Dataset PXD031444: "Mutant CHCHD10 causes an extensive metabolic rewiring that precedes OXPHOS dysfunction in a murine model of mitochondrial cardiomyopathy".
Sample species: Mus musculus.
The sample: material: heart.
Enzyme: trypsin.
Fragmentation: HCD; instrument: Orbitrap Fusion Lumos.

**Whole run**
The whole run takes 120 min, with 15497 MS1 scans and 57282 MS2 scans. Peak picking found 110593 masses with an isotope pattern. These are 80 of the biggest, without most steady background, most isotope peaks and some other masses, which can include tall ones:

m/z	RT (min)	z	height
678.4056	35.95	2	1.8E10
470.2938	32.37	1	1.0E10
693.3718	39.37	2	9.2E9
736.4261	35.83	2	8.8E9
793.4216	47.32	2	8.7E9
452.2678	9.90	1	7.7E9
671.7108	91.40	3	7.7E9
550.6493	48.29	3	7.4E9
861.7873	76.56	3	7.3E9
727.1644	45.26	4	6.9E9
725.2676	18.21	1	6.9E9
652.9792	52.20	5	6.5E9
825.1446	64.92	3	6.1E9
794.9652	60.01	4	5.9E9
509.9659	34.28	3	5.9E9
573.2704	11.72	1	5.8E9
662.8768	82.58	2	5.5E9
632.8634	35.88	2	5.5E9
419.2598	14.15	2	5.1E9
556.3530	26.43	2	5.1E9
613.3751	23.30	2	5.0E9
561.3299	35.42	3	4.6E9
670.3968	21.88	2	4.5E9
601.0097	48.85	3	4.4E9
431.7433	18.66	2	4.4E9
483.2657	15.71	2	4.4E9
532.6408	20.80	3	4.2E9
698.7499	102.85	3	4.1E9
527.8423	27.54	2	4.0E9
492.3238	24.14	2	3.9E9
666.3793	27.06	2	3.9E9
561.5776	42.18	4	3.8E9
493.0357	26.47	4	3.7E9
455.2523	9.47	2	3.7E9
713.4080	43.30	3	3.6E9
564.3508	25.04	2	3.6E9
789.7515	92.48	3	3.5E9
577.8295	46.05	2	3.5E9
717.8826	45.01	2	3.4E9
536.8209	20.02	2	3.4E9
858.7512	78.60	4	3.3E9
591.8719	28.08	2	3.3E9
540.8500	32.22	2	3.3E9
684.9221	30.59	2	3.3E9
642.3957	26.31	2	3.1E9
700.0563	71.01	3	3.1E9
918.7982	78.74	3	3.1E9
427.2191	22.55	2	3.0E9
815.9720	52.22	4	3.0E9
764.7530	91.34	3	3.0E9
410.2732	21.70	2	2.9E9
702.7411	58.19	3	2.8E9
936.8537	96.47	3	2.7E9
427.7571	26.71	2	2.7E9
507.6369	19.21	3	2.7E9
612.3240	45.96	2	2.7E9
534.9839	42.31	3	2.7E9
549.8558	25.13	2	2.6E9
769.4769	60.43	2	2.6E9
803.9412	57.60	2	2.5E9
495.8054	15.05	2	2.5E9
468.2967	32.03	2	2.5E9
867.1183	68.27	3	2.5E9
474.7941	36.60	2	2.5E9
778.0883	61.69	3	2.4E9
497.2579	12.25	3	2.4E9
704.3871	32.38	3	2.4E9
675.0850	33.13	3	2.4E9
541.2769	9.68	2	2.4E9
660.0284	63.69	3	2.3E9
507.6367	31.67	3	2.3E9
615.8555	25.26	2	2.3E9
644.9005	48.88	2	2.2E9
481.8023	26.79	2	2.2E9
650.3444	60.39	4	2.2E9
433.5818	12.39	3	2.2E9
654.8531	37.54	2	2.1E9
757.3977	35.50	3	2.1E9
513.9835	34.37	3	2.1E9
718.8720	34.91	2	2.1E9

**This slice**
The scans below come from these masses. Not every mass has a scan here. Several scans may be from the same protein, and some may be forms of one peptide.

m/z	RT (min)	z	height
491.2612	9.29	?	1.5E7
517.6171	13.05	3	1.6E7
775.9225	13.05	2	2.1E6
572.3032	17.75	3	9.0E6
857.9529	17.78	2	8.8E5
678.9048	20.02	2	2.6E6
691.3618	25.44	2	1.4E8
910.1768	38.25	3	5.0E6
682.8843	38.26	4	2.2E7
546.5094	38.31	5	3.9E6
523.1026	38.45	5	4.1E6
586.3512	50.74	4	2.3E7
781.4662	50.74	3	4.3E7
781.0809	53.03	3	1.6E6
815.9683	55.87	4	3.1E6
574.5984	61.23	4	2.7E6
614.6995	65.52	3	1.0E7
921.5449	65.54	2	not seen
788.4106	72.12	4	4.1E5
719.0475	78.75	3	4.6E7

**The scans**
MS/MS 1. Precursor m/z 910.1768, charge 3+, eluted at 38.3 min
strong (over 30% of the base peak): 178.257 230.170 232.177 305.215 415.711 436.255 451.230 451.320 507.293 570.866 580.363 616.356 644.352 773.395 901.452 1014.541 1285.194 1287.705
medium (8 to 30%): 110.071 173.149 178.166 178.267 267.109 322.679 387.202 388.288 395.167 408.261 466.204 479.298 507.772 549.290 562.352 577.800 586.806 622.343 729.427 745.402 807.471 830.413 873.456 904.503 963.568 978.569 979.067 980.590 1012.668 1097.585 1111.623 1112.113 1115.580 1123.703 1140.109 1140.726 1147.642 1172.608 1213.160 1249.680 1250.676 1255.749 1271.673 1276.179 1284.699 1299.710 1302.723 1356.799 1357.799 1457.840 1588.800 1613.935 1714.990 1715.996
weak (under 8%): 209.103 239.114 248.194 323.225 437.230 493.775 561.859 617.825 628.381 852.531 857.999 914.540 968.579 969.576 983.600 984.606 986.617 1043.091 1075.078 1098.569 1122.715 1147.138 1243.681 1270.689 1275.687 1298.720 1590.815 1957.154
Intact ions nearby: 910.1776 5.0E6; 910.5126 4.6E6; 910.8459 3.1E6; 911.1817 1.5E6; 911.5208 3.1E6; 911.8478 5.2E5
Ion assignments: 451.320 y1, 580.363 y2, 1012.668 y3, 1140.726 y4, 570.866 y4²⁺, 1255.749 y5, 628.381 y5²⁺, 1356.799 y6, 1457.840 y7, 729.427 y7²⁺, 1613.935 y9, 807.471 y9²⁺, 1714.990 y10, 857.999 y10²⁺, 914.540 y11²⁺, 978.569 y13²⁺, 1043.091 y14²⁺, 1111.623 y15²⁺, 1147.138 y16²⁺, 436.255 b1, 507.293 b2, 644.352 b3, 322.679 b3²⁺, 773.395 b4, 387.202 b4²⁺, 830.413 b5, 415.711 b5²⁺, 901.452 b6, 451.230 b6²⁺, 1014.541 b7, 507.772 b7²⁺, 1115.580 b8, 1172.608 b9, 586.806 b9²⁺, 1271.673 b10, 1588.800 b13, 1075.078 b15²⁺, 562.352 y2-H2O, 1122.715 y4-H2O, 1123.703 y4-NH3, 561.859 y4-H2O²⁺, 1097.585 b8-H2O, 549.290 b8-H2O²⁺, 577.800 b9-H2O²⁺, 408.261 a1, 479.298 a2, 616.356 a3, 745.402 a4, 873.456 a6, 1243.681 a10, 904.503 p-NH3³⁺, 209.103 int(AH), 239.114 int(HE-CO), 267.109 int(HE), 395.167 int(AHEG), 110.071 Imm-H, 305.215 tag ion, 979.067 y13²⁺ M+1, 1147.642 y16²⁺ M+1, 1357.799 y6 M+1, 1715.996 y10 M+1
Potential peptides:
* (+304.21)-MAHEGALTGVTTDQK(+304.21)EK(+304.21) (confidence 0.99)

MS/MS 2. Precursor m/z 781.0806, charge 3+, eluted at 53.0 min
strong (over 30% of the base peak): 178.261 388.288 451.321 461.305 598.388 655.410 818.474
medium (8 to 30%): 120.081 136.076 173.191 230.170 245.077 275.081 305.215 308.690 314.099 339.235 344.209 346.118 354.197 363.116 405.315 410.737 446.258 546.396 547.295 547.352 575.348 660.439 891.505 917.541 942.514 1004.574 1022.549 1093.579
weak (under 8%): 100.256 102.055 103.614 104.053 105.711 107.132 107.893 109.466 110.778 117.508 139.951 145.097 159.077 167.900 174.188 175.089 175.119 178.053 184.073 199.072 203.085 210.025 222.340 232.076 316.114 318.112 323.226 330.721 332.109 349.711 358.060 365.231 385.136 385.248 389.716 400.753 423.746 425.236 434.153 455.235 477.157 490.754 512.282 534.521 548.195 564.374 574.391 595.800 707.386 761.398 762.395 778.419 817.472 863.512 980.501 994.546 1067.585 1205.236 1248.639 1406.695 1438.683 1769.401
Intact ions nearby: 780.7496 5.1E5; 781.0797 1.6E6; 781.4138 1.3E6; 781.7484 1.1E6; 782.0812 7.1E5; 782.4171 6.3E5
Ion assignments: 451.321 y1, 598.388 y2, 655.410 y3, 818.474 y4, 917.541 y5, 1004.574 y6, 1248.639 y8, 546.396 b2, 660.439 b3, 330.721 b3²⁺, 410.737 b4²⁺, 891.505 b5, 446.258 b5²⁺, 1022.549 b6, 1093.579 b7, 547.295 b7²⁺, 595.800 b8-H2O²⁺, 863.512 a5, 994.546 a6, 175.089 int(AM-CO), 203.085 int(AM), 232.076 int(C(+57.02)A), 245.077 int(DE), 275.081 int(NC(+57.02)), 314.099 int(DES-H2O), 316.114 int(ADE), 318.112 int(MAD), 332.109 int(DES), 346.118 int(NC(+57.02)A), 363.116 int(C(+57.02)AM), 434.153 int(C(+57.02)AMA), 477.157 int(NC(+57.02)AM), 547.352 int(K(+304.21)N), 707.386 int(K(+304.21)NC(+57.02)), 778.419 int(K(+304.21)NC(+57.02)A), 102.055 Imm-E, 104.053 Imm-M, 120.081 Imm-F, 136.076 Imm-Y, 305.215 tag ion
Potential peptides:
* IK(+304.21)NC(+57.02)AMADESVYGFK(+304.21) (confidence 0.99)

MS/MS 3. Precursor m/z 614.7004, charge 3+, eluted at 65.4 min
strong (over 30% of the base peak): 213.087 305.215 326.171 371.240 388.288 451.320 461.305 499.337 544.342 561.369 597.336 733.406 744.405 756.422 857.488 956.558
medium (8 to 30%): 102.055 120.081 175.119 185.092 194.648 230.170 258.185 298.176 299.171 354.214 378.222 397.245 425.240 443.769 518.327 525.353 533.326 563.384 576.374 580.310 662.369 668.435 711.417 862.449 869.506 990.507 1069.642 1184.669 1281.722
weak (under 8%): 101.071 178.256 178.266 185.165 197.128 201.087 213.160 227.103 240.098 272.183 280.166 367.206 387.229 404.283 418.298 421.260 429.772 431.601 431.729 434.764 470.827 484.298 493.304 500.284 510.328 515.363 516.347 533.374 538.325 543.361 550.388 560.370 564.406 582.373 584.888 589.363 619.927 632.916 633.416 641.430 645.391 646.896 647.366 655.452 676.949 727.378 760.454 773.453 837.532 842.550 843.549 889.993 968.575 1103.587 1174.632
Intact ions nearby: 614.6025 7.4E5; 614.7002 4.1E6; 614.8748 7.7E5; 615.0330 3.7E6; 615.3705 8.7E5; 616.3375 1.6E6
Ion assignments: 175.119 y1, 371.240 y3, 500.284 y4, 597.336 y5, 299.171 y5²⁺, 744.405 y6, 857.488 y7, 956.558 y8, 1069.642 y9, 1184.669 y10, 1281.722 y11, 561.369 b2, 773.453 b4, 387.229 b4²⁺, 443.769 b5²⁺, 493.304 b6²⁺, 354.214 y3-NH3, 580.310 y5-NH3, 727.378 y6-NH3, 543.361 b2-H2O, 544.342 b2-NH3, 272.183 b2-H2O²⁺, 756.422 b4-NH3, 378.222 b4-H2O²⁺, 869.506 b5-NH3, 434.764 b5-H2O²⁺, 968.575 b6-NH3, 484.298 b6-H2O²⁺, 101.071 a1, 533.374 a2, 185.092 int(PD-CO), 185.165 int(IV-CO), 197.128 int(PV), 213.087 int(PD), 213.160 int(IV), 227.103 int(PE), 326.171 int(PDI), 425.240 int(PDIV), 538.325 int(PDIVL), 645.391 int(K(+304.21)PD), 102.055 Imm-E, 120.081 Imm-F, 305.215 tag ion
Potential peptides:
* QK(+304.21)PDIVLFPEPVR (confidence 0.99)

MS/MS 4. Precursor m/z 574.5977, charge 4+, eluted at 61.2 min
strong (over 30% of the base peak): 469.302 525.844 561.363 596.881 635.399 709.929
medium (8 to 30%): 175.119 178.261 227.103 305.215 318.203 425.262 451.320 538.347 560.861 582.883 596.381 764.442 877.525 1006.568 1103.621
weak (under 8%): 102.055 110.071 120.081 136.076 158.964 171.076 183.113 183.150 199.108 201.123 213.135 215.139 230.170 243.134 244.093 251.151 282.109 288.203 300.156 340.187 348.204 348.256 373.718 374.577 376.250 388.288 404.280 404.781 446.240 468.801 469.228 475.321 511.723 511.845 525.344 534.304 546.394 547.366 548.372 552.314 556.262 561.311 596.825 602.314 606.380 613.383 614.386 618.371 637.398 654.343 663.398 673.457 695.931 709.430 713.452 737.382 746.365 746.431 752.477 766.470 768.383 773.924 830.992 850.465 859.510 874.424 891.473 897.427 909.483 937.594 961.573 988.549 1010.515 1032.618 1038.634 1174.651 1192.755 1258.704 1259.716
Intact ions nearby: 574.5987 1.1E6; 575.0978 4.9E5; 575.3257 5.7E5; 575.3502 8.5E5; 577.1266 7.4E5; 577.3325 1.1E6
Ion assignments: 175.119 y1, 288.203 y2, 425.262 y3, 213.135 y3²⁺, 538.347 y4, 635.399 y5, 318.203 y5²⁺, 764.442 y6, 877.525 y7, 1006.568 y8, 1103.621 y9, 552.314 y9²⁺, 1174.651 y10, 376.250 b1, 404.781 b2²⁺, 937.594 b3, 469.302 b3²⁺, 525.844 b4²⁺, 561.363 b5²⁺, 1192.755 b6, 596.881 b6²⁺, 709.929 b8²⁺, 766.470 b9²⁺, 830.992 b10²⁺, 618.371 y5-NH3, 746.431 y6-H2O, 373.718 y6-H2O²⁺, 859.510 y7-H2O, 988.549 y8-H2O, 348.256 a1, 199.108 int(PE-CO), 215.139 int(EI-CO), 227.103 int(PE), 243.134 int(EI), 251.151 int(LH), 340.187 int(PEL), 348.204 int(PLH), 469.228 int(PELE), 102.055 Imm-E, 110.071 Imm-H, 305.215 tag ion
Potential peptides:
* (+304.21)-AK(+304.21)EIAAPELEPLHLR (confidence 0.99)

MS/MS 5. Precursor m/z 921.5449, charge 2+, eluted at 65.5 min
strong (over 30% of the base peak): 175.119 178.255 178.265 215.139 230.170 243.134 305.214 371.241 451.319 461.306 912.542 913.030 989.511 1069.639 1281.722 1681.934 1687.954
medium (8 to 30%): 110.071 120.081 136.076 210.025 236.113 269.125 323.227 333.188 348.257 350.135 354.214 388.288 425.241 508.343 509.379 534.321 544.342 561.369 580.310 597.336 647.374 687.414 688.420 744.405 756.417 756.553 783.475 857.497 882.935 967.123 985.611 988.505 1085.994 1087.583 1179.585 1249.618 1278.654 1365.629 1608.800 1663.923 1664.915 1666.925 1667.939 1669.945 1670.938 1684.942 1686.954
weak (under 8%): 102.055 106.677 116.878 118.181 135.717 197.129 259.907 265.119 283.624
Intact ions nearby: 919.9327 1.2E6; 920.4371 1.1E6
The same neutral mass as scan 3, in a different charge state and at about the same time. The peaks in common include scan 3's b2, y1, y3, y5, y6, y7, y9 and y11.
Ion assignments: 175.119 y1, 371.241 y3, 597.336 y5, 744.405 y6, 857.497 y7, 1069.639 y9, 1281.722 y11, 561.369 b2, 985.611 b6, 354.214 y3-NH3, 580.310 y5-NH3, 544.342 b2-NH3, 756.417 b4-NH3, 912.542 p-H2O²⁺, 913.030 p-NH3²⁺, 425.241 int(PDIV), 102.055 Imm-E, 120.081 Imm-F, 305.214 tag ion
Potential peptides:
* QK(+304.21)PDIVLFPEPVR (confidence 0.99)

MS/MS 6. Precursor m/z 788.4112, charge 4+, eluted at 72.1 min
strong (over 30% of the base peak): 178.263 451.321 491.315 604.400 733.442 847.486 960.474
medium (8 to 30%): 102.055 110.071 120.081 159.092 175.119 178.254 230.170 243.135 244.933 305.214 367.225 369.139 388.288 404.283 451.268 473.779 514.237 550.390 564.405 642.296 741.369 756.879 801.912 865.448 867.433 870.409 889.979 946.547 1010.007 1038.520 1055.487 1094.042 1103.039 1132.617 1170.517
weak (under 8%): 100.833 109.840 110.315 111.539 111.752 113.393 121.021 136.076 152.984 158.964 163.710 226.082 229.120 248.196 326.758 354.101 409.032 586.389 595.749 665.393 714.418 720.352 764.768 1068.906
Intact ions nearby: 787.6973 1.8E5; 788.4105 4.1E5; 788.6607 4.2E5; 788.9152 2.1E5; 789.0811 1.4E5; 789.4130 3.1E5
Ion assignments: 175.119 y1, 514.237 y4, 642.296 y5, 741.369 y6, 870.409 y7, 1055.487 y9, 1170.517 y10, 801.912 y11²⁺, 867.433 y12²⁺, 960.474 y13²⁺, 1010.007 y14²⁺, 1038.520 y15²⁺, 1103.039 y16²⁺, 404.283 b1, 491.315 b2, 604.400 b3, 733.442 b4, 847.486 b5, 946.547 b6, 1132.617 b8, 1094.042 y16-H2O²⁺, 586.389 b3-H2O, 229.120 int(VE), 243.135 int(LE), 102.055 Imm-E, 110.071 Imm-H, 159.092 Imm-W, 305.214 tag ion
Potential peptides:
* (+304.21)-VSLENVEGVWMK(+304.21)DGQEVQHSDR (confidence 0.99)

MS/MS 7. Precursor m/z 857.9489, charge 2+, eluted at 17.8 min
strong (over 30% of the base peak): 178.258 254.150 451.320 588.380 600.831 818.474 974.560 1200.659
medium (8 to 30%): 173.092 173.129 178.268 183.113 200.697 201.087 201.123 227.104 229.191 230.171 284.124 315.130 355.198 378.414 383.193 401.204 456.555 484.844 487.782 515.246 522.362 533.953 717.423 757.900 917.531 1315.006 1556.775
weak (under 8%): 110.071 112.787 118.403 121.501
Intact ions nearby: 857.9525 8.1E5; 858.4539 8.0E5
Ion assignments: 451.320 y1, 588.380 y2, 717.423 y3, 818.474 y4, 917.531 y5, 974.560 y6, 487.782 y6²⁺, 1200.659 y8, 600.831 y8²⁺, 757.900 y11²⁺, 201.123 b2, 401.204 b4, 515.246 b5, 183.113 b2-H2O, 254.150 b3-H2O, 383.193 b4-H2O, 173.129 a2, 173.092 int(TA), 201.087 int(AE), 227.104 int(PE), 284.124 int(PEG), 315.130 int(AEN), 110.071 Imm-H
Potential peptides:
* VTAENPEGVTEHK(+304.21) (confidence 0.99)

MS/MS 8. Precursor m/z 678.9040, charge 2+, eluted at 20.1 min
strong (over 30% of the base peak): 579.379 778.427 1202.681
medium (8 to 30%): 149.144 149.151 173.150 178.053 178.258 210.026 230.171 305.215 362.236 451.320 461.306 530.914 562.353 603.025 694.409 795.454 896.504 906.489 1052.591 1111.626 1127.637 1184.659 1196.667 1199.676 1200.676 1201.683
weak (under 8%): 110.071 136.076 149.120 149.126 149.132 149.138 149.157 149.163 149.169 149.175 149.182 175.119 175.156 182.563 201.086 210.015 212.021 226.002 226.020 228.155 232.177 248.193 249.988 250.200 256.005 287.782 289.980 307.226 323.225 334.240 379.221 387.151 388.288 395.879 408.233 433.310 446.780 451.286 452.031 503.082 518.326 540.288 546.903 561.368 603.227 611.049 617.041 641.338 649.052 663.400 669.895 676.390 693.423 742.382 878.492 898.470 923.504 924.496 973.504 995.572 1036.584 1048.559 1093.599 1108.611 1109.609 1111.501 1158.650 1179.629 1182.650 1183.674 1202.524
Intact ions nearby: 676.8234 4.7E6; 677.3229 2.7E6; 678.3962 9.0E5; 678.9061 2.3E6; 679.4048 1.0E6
Ion assignments: 451.320 y1, 579.379 y2, 694.409 y3, 795.454 y4, 896.504 y5, 995.572 y6, 362.236 b1, 461.306 b2, 562.353 b3, 663.400 b4, 778.427 b5, 906.489 b6, 561.368 y2-H2O, 676.390 y3-H2O, 878.492 y5-H2O, 334.240 a1, 433.310 a2, 669.895 p-H2O²⁺, 305.215 tag ion
Potential peptides:
* (+304.21)-GVTTDQK(+304.21) (confidence 0.99)

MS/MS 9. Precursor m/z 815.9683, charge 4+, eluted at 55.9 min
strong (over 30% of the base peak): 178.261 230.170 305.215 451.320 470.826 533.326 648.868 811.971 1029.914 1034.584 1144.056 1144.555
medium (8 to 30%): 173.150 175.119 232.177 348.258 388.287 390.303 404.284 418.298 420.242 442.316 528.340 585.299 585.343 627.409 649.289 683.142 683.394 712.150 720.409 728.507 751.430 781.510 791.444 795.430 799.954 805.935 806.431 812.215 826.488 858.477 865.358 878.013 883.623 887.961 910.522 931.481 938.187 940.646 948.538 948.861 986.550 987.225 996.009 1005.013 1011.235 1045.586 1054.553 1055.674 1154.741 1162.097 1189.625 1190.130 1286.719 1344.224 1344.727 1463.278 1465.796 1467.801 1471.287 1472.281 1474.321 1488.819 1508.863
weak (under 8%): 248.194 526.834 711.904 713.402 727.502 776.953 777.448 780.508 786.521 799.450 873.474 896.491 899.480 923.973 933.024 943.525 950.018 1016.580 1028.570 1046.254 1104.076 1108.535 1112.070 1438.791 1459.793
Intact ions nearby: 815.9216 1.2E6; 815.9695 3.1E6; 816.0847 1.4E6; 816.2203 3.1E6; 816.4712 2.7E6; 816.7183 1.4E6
Ion assignments: 451.320 y1, 883.623 y2, 442.316 y2²⁺, 940.646 y3, 470.826 y3²⁺, 1055.674 y4, 528.340 y4²⁺, 1154.741 y5, 627.409 y6²⁺, 420.242 b1, 526.834 b4²⁺, 648.868 b6²⁺, 805.935 b9²⁺, 996.009 b12-NH3²⁺, 305.215 tag ion, 806.431 b9²⁺ M+1
Potential peptides:
* (+304.21)-DVTK(+304.21)EDQGEYSFVVDGK(+304.21)K(+304.21) (confidence 0.90)

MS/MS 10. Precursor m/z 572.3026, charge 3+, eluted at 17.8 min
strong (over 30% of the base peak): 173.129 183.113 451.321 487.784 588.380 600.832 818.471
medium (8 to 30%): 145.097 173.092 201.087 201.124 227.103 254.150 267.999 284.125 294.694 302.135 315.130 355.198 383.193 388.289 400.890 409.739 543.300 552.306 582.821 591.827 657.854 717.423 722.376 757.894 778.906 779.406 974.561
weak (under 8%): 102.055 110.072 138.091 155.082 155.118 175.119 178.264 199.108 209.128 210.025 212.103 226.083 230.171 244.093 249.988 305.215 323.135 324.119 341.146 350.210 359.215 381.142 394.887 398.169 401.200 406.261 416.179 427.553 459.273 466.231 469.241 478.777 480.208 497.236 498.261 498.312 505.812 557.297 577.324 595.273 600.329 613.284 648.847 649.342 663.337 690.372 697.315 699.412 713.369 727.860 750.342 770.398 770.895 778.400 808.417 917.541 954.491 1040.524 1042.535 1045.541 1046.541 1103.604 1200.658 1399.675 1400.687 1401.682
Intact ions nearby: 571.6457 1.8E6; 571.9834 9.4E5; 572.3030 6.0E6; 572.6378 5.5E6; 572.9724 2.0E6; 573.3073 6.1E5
The same neutral mass as scan 7, in a different charge state and at about the same time. Recurring here: that scan's y3, y4, y5, y6, y6²⁺, y8, y8²⁺ and y11²⁺.
Ion assignments: 451.321 y1, 588.380 y2, 294.694 y2²⁺, 717.423 y3, 359.215 y3²⁺, 818.471 y4, 409.739 y4²⁺, 917.541 y5, 459.273 y5²⁺, 974.561 y6, 487.784 y6²⁺, 1103.604 y7, 552.306 y7²⁺, 1200.658 y8, 600.832 y8²⁺, 657.854 y9²⁺, 722.376 y10²⁺, 757.894 y11²⁺, 808.417 y12²⁺, 201.124 b2, 401.200 b4, 699.412 y3-H2O, 350.210 y3-H2O²⁺, 478.777 y6-H2O²⁺, 543.300 y7-H2O²⁺, 591.827 y8-H2O²⁺, 648.847 y9-H2O²⁺, 649.342 y9-NH3²⁺, 713.369 y10-H2O²⁺, 183.113 b2-H2O, 254.150 b3-H2O, 383.193 b4-H2O, 497.236 b5-H2O, 595.273 b6-NH3, 173.129 a2, 145.097 int(TA-CO), 155.082 int(TA-H2O), 173.092 int(TA), 199.108 int(PE-CO), 201.087 int(AE), 212.103 int(NP), 226.083 int(EN-H2O), 227.103 int(PE), 244.093 int(EN), 284.125 int(PEG), 302.135 int(TAE), 315.130 int(AEN), 323.135 int(ENP-H2O), 341.146 int(ENP), 398.169 int(NPEG), 416.179 int(TAEN), 613.284 int(PEGVTE), 102.055 Imm-E, 110.072 Imm-H, 305.215 tag ion
Potential peptides:
* VTAENPEGVTEHK(+304.21) (confidence 0.99)

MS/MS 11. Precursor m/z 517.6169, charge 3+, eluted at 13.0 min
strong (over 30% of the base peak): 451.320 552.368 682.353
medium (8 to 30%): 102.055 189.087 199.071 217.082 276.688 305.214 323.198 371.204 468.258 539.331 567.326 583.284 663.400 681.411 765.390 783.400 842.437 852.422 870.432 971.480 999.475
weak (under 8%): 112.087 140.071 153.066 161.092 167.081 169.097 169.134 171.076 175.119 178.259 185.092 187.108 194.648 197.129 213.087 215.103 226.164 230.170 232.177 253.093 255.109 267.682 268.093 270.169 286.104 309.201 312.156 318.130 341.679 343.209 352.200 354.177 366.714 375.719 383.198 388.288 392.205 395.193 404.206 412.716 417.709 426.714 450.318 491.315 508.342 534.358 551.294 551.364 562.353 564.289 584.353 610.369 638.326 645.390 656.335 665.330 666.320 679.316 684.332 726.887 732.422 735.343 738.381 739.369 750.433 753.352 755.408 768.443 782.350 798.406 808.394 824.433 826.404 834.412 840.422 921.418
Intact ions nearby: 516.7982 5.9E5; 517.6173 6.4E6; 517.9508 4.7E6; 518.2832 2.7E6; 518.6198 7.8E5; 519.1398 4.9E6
Ion assignments: 451.320 y1, 226.164 y1²⁺, 552.368 y2, 276.688 y2²⁺, 681.411 y3, 768.443 y4, 215.103 b2, 371.204 b3, 468.258 b4, 567.326 b5, 682.353 b6, 341.679 b6²⁺, 783.400 b7, 392.205 b7²⁺, 870.432 b8, 999.475 b9, 534.358 y2-H2O, 267.682 y2-H2O²⁺, 663.400 y3-H2O, 750.433 y4-H2O, 375.719 y4-H2O²⁺, 354.177 b3-NH3, 665.330 b6-NH3, 765.390 b7-H2O, 383.198 b7-H2O²⁺, 852.422 b8-H2O, 426.714 b8-H2O²⁺, 187.108 a2, 343.209 a3, 539.331 a5, 755.408 a7, 842.437 a8, 971.480 a9, 161.092 int(TS-CO), 169.134 int(PV-CO), 171.076 int(TS-H2O), 189.087 int(TS), 197.129 int(PV), 199.071 int(DT-H2O), 217.082 int(DT), 312.156 int(PVD), 318.130 int(TSE), 102.055 Imm-E, 112.087 Imm-R-NH3, 305.214 tag ion
Potential peptides:
* VDRPVDTSETK(+304.21) (confidence 0.99)

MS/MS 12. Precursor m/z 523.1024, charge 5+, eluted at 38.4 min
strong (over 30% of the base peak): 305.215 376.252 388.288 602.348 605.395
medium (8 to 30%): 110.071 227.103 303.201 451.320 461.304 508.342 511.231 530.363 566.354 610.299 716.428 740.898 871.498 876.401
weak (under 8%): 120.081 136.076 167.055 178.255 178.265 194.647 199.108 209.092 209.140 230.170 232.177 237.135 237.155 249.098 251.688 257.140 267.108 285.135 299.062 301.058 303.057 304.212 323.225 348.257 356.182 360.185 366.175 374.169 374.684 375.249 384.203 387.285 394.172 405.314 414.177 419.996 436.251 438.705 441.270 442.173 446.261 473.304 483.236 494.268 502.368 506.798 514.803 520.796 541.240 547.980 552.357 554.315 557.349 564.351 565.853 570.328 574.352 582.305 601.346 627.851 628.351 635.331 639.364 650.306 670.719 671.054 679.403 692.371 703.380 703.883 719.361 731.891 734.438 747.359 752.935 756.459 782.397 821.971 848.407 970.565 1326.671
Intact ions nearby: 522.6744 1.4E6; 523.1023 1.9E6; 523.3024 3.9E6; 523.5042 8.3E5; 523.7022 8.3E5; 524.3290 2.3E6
Ion assignments: 451.320 y1, 508.342 y2, 605.395 y3, 303.201 y3²⁺, 734.438 y4, 871.498 y5, 436.251 y5²⁺, 970.565 y6, 554.315 y7²⁺, 627.851 y8²⁺, 692.371 y9²⁺, 740.898 y10²⁺, 494.268 y10³⁺, 670.719 y12³⁺, 376.252 b1, 473.304 b2, 602.348 b3, 566.354 b5²⁺, 679.403 b7²⁺, 752.935 b8²⁺, 547.980 b9³⁺, 716.428 y4-H2O, 731.891 y10-H2O²⁺, 557.349 b5-H2O²⁺, 348.257 a1, 574.352 a3, 199.108 int(PE-CO), 209.092 int(PE-H2O), 209.140 int(HV-CO), 227.103 int(PE), 237.135 int(HV), 249.098 int(HE-H2O), 257.140 int(FH-CO), 267.108 int(HE), 285.135 int(FH), 366.175 int(VHE), 374.169 int(PEF), 384.203 int(FHV), 414.177 int(EFH), 502.368 int(PK(+304.21)-CO), 511.231 int(PEFH), 530.363 int(PK(+304.21)), 610.299 int(PEFHV), 747.359 int(PEFHVH), 756.459 int(PEPK(+304.21)), 110.071 Imm-H, 120.081 Imm-F, 305.215 tag ion, 671.054 y12³⁺ M+1
Potential peptides:
* (+304.21)-APEPK(+304.21)PEFHVHEPGK(+304.21) (confidence 0.99)

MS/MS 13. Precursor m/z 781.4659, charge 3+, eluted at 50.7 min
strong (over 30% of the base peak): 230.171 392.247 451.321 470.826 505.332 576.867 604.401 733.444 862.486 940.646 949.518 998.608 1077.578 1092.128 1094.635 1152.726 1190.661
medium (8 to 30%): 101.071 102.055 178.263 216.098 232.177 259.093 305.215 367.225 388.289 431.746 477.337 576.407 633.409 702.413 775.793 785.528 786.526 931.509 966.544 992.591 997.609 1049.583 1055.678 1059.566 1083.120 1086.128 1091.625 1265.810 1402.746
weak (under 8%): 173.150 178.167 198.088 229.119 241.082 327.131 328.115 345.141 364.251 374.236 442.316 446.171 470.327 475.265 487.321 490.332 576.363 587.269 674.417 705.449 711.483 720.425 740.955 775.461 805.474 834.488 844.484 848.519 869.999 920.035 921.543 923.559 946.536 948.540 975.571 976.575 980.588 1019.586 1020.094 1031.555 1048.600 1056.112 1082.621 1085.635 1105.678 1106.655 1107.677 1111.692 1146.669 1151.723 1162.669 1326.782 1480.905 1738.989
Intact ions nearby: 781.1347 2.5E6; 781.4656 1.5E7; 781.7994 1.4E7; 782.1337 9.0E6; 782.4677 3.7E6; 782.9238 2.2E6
Ion assignments: 451.321 y1, 442.316 y2²⁺, 940.646 y3, 470.826 y3²⁺, 1055.678 y4, 1152.726 y5, 576.867 y5²⁺, 1265.810 y6, 633.409 y6²⁺, 1480.905 y8, 740.955 y8²⁺, 805.474 y9²⁺, 1738.989 y10, 869.999 y10²⁺, 392.247 b1, 505.332 b2, 604.401 b3, 733.444 b4, 862.486 b5, 949.518 b6, 1077.578 b7, 1190.661 b8, 1402.746 b10, 946.536 b12²⁺, 487.321 b2-H2O, 931.509 b6-H2O, 1059.566 b7-H2O, 364.251 a1, 477.337 a2, 576.407 a3, 705.449 a4, 834.488 a5, 1049.583 a7, 1162.669 a8, 775.461 p-H2O³⁺, 775.793 p-NH3³⁺, 198.088 int(SQ-H2O), 216.098 int(SQ), 229.119 int(VE), 241.082 int(EE-H2O), 259.093 int(EE), 327.131 int(ESQ-H2O), 345.141 int(ESQ), 490.332 int(GK(+304.21)), 702.413 int(PDGK(+304.21)), 101.071 Imm-Q, 102.055 Imm-E, 305.215 tag ion
Potential peptides:
* (+304.21)-SLVEESQLPDGK(+304.21)K(+304.21) (confidence 0.99)

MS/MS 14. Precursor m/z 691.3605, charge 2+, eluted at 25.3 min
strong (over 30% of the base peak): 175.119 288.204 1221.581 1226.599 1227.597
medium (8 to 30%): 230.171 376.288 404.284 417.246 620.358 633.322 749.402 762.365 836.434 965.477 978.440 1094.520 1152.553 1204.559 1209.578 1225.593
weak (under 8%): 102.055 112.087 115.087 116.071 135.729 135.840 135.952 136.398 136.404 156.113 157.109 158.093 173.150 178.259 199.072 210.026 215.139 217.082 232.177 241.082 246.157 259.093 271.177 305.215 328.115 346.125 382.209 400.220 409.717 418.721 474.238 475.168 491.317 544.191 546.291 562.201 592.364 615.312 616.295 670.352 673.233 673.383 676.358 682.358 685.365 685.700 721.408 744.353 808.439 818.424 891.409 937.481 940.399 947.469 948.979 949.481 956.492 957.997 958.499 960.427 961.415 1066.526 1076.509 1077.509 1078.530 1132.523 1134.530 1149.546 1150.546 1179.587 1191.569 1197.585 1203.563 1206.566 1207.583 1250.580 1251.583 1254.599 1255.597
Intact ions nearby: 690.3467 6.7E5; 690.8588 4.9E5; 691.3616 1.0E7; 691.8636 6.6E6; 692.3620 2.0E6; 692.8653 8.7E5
Ion assignments: 175.119 y1, 288.204 y2, 417.246 y3, 546.291 y4, 633.322 y5, 762.365 y6, 891.409 y7, 978.440 y8, 404.284 b1, 491.317 b2, 620.358 b3, 749.402 b4, 836.434 b5, 965.477 b6, 1094.520 b7, 157.109 y1-H2O, 158.093 y1-NH3, 271.177 y2-NH3, 400.220 y3-NH3, 615.312 y5-H2O, 616.295 y5-NH3, 744.353 y6-H2O, 960.427 y8-H2O, 961.415 y8-NH3, 818.424 b5-H2O, 947.469 b6-H2O, 1076.509 b7-H2O, 376.288 a1, 592.364 a3, 721.408 a4, 808.439 a5, 937.481 a6, 1066.526 a7, 682.358 p-H2O²⁺, 199.072 int(SE-H2O), 217.082 int(SE), 241.082 int(EE-H2O), 259.093 int(EE), 328.115 int(SEE-H2O), 346.125 int(SEE), 475.168 int(EESE), 102.055 Imm-E, 112.087 Imm-R-NH3, 305.215 tag ion
Potential peptides:
* (+304.21)-VSEESEELR (confidence 0.99)

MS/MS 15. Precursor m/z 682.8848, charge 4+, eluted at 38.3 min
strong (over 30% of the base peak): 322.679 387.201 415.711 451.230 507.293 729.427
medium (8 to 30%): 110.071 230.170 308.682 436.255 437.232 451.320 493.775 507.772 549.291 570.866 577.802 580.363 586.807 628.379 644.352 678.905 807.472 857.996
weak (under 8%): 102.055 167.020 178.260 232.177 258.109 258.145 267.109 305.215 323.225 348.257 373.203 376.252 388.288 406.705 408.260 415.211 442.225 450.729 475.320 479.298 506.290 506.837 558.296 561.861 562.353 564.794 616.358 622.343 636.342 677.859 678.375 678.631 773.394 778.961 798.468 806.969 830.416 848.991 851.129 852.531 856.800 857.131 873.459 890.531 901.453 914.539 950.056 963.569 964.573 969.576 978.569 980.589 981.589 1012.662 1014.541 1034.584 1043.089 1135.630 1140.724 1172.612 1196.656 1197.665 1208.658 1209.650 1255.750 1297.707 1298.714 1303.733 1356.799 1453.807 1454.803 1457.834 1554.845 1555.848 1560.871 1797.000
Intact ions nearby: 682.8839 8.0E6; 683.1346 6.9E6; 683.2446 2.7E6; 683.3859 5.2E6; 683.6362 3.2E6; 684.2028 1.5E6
The same neutral mass as scan 1, at another charge and at about the same time. Shared peaks include that scan's y6, y7, y7²⁺, y9²⁺, y10²⁺, y11²⁺, y13²⁺ and y14²⁺.
Ion assignments: 451.320 y1, 580.363 y2, 1012.662 y3, 506.837 y3²⁺, 1140.724 y4, 570.866 y4²⁺, 1255.750 y5, 628.379 y5²⁺, 1356.799 y6, 678.905 y6²⁺, 1457.834 y7, 729.427 y7²⁺, 778.961 y8²⁺, 807.472 y9²⁺, 857.996 y10²⁺, 914.539 y11²⁺, 950.056 y12²⁺, 978.569 y13²⁺, 1043.089 y14²⁺, 436.255 b1, 507.293 b2, 644.352 b3, 322.679 b3²⁺, 773.394 b4, 387.201 b4²⁺, 830.416 b5, 415.711 b5²⁺, 901.453 b6, 451.230 b6²⁺, 1014.541 b7, 507.772 b7²⁺, 558.296 b8²⁺, 1172.612 b9, 586.807 b9²⁺, 636.342 b10²⁺, 562.353 y2-H2O, 561.861 y4-H2O²⁺, 798.468 y9-H2O²⁺, 848.991 y10-H2O²⁺, 1034.584 y14-NH3²⁺, 406.705 b5-H2O²⁺, 442.225 b6-H2O²⁺, 549.291 b8-H2O²⁺, 577.802 b9-H2O²⁺, 677.859 b11-H2O²⁺, 408.260 a1, 479.298 a2, 616.358 a3, 873.459 a6, 678.631 p-NH3⁴⁺, 258.109 int(EGA), 258.145 int(TGV), 267.109 int(HE), 102.055 Imm-E, 110.071 Imm-H, 305.215 tag ion
Potential peptides:
* (+304.21)-MAHEGALTGVTTDQK(+304.21)EK(+304.21) (confidence 0.99)

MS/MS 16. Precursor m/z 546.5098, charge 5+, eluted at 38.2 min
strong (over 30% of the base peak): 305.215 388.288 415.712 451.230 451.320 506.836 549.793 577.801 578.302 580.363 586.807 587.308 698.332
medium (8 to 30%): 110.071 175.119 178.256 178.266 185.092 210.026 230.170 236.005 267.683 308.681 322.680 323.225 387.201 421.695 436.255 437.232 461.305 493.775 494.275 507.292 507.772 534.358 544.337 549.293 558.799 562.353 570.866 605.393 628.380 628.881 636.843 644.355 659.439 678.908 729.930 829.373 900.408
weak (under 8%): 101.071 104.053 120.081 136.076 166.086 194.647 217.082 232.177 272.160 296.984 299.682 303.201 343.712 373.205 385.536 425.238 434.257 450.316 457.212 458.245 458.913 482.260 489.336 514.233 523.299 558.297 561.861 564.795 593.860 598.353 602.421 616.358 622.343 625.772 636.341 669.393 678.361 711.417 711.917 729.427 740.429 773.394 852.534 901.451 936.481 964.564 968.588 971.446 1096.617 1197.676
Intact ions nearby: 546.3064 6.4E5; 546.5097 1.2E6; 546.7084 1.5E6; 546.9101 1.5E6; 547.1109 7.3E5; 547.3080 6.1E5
Same neutral mass as scan 15, at another charge and at about the same time. The peaks in common include scan 15's b10²⁺, y1, y2, y3²⁺, y4²⁺, y5²⁺, y6²⁺ and y7²⁺.
Ion assignments: 451.320 y1, 580.363 y2, 506.836 y3²⁺, 570.866 y4²⁺, 628.380 y5²⁺, 678.908 y6²⁺, 729.427 y7²⁺, 436.255 b1, 507.292 b2, 644.355 b3, 322.680 b3²⁺, 773.394 b4, 387.201 b4²⁺, 415.712 b5²⁺, 901.451 b6, 451.230 b6²⁺, 507.772 b7²⁺, 558.297 b8²⁺, 586.807 b9²⁺, 636.341 b10²⁺, 562.353 y2-H2O, 561.861 y4-H2O²⁺, 549.293 b8-H2O²⁺, 577.801 b9-H2O²⁺, 616.358 a3, 217.082 int(TD), 272.160 int(LTG), 101.071 Imm-Q, 104.053 Imm-M, 110.071 Imm-H, 305.215 tag ion, 549.793 b8-H2O²⁺ M+1, 558.799 b8²⁺ M+1, 578.302 b9-H2O²⁺ M+1, 587.308 b9²⁺ M+1, 628.881 y5²⁺ M+1, 636.843 b10²⁺ M+1, 729.930 y7²⁺ M+1
Potential peptides:
* (+304.21)-MAHEGALTGVTTDQK(+304.21)EK(+304.21) (confidence 0.99)

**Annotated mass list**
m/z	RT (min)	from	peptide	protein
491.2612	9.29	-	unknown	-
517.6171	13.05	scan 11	VDRPVDTSETK(+304.21)	Ttn
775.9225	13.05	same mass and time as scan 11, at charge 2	VDRPVDTSETK(+304.21)	Ttn
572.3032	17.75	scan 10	VTAENPEGVTEHK(+304.21)	Ttn
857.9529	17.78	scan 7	VTAENPEGVTEHK(+304.21)	Ttn
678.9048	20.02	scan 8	(+304.21)-GVTTDQK(+304.21)	Ttn
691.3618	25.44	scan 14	(+304.21)-VSEESEELR	Ttn
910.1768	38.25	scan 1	(+304.21)-MAHEGALTGVTTDQK(+304.21)EK(+304.21)	Ttn
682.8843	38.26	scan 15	(+304.21)-MAHEGALTGVTTDQK(+304.21)EK(+304.21)	Ttn
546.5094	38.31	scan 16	(+304.21)-MAHEGALTGVTTDQK(+304.21)EK(+304.21)	Ttn
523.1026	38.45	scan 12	(+304.21)-APEPK(+304.21)PEFHVHEPGK(+304.21)	Ttn
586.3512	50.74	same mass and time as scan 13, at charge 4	(+304.21)-SLVEESQLPDGK(+304.21)K(+304.21)	Ttn
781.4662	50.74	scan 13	(+304.21)-SLVEESQLPDGK(+304.21)K(+304.21)	Ttn
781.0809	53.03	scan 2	IK(+304.21)NC(+57.02)AMADESVYGFK(+304.21)	Ttn
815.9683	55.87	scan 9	(+304.21)-DVTK(+304.21)EDQGEYSFVVDGK(+304.21)K(+304.21)	Ttn
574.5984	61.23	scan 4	(+304.21)-AK(+304.21)EIAAPELEPLHLR	Ttn
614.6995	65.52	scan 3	QK(+304.21)PDIVLFPEPVR	Ttn
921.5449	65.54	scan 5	QK(+304.21)PDIVLFPEPVR	Ttn
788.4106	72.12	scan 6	(+304.21)-VSLENVEGVWMK(+304.21)DGQEVQHSDR	Ttn
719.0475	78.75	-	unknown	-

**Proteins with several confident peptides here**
- Scans 1, 2, 3, 4, 5, 6, 7, 8, 9, 10, 11, 12, 13, 14, 15 and 16: 12 peptides of Titin (Ttn, A2ASS6). These scans cover residues 1675-1689, 1805-1817, 1828-1857, 1918-1930, 1948-1962, 1970-1980, 1996-2004, 2333-2350, 2385-2406 and 2772-2786 of its 35213 residues.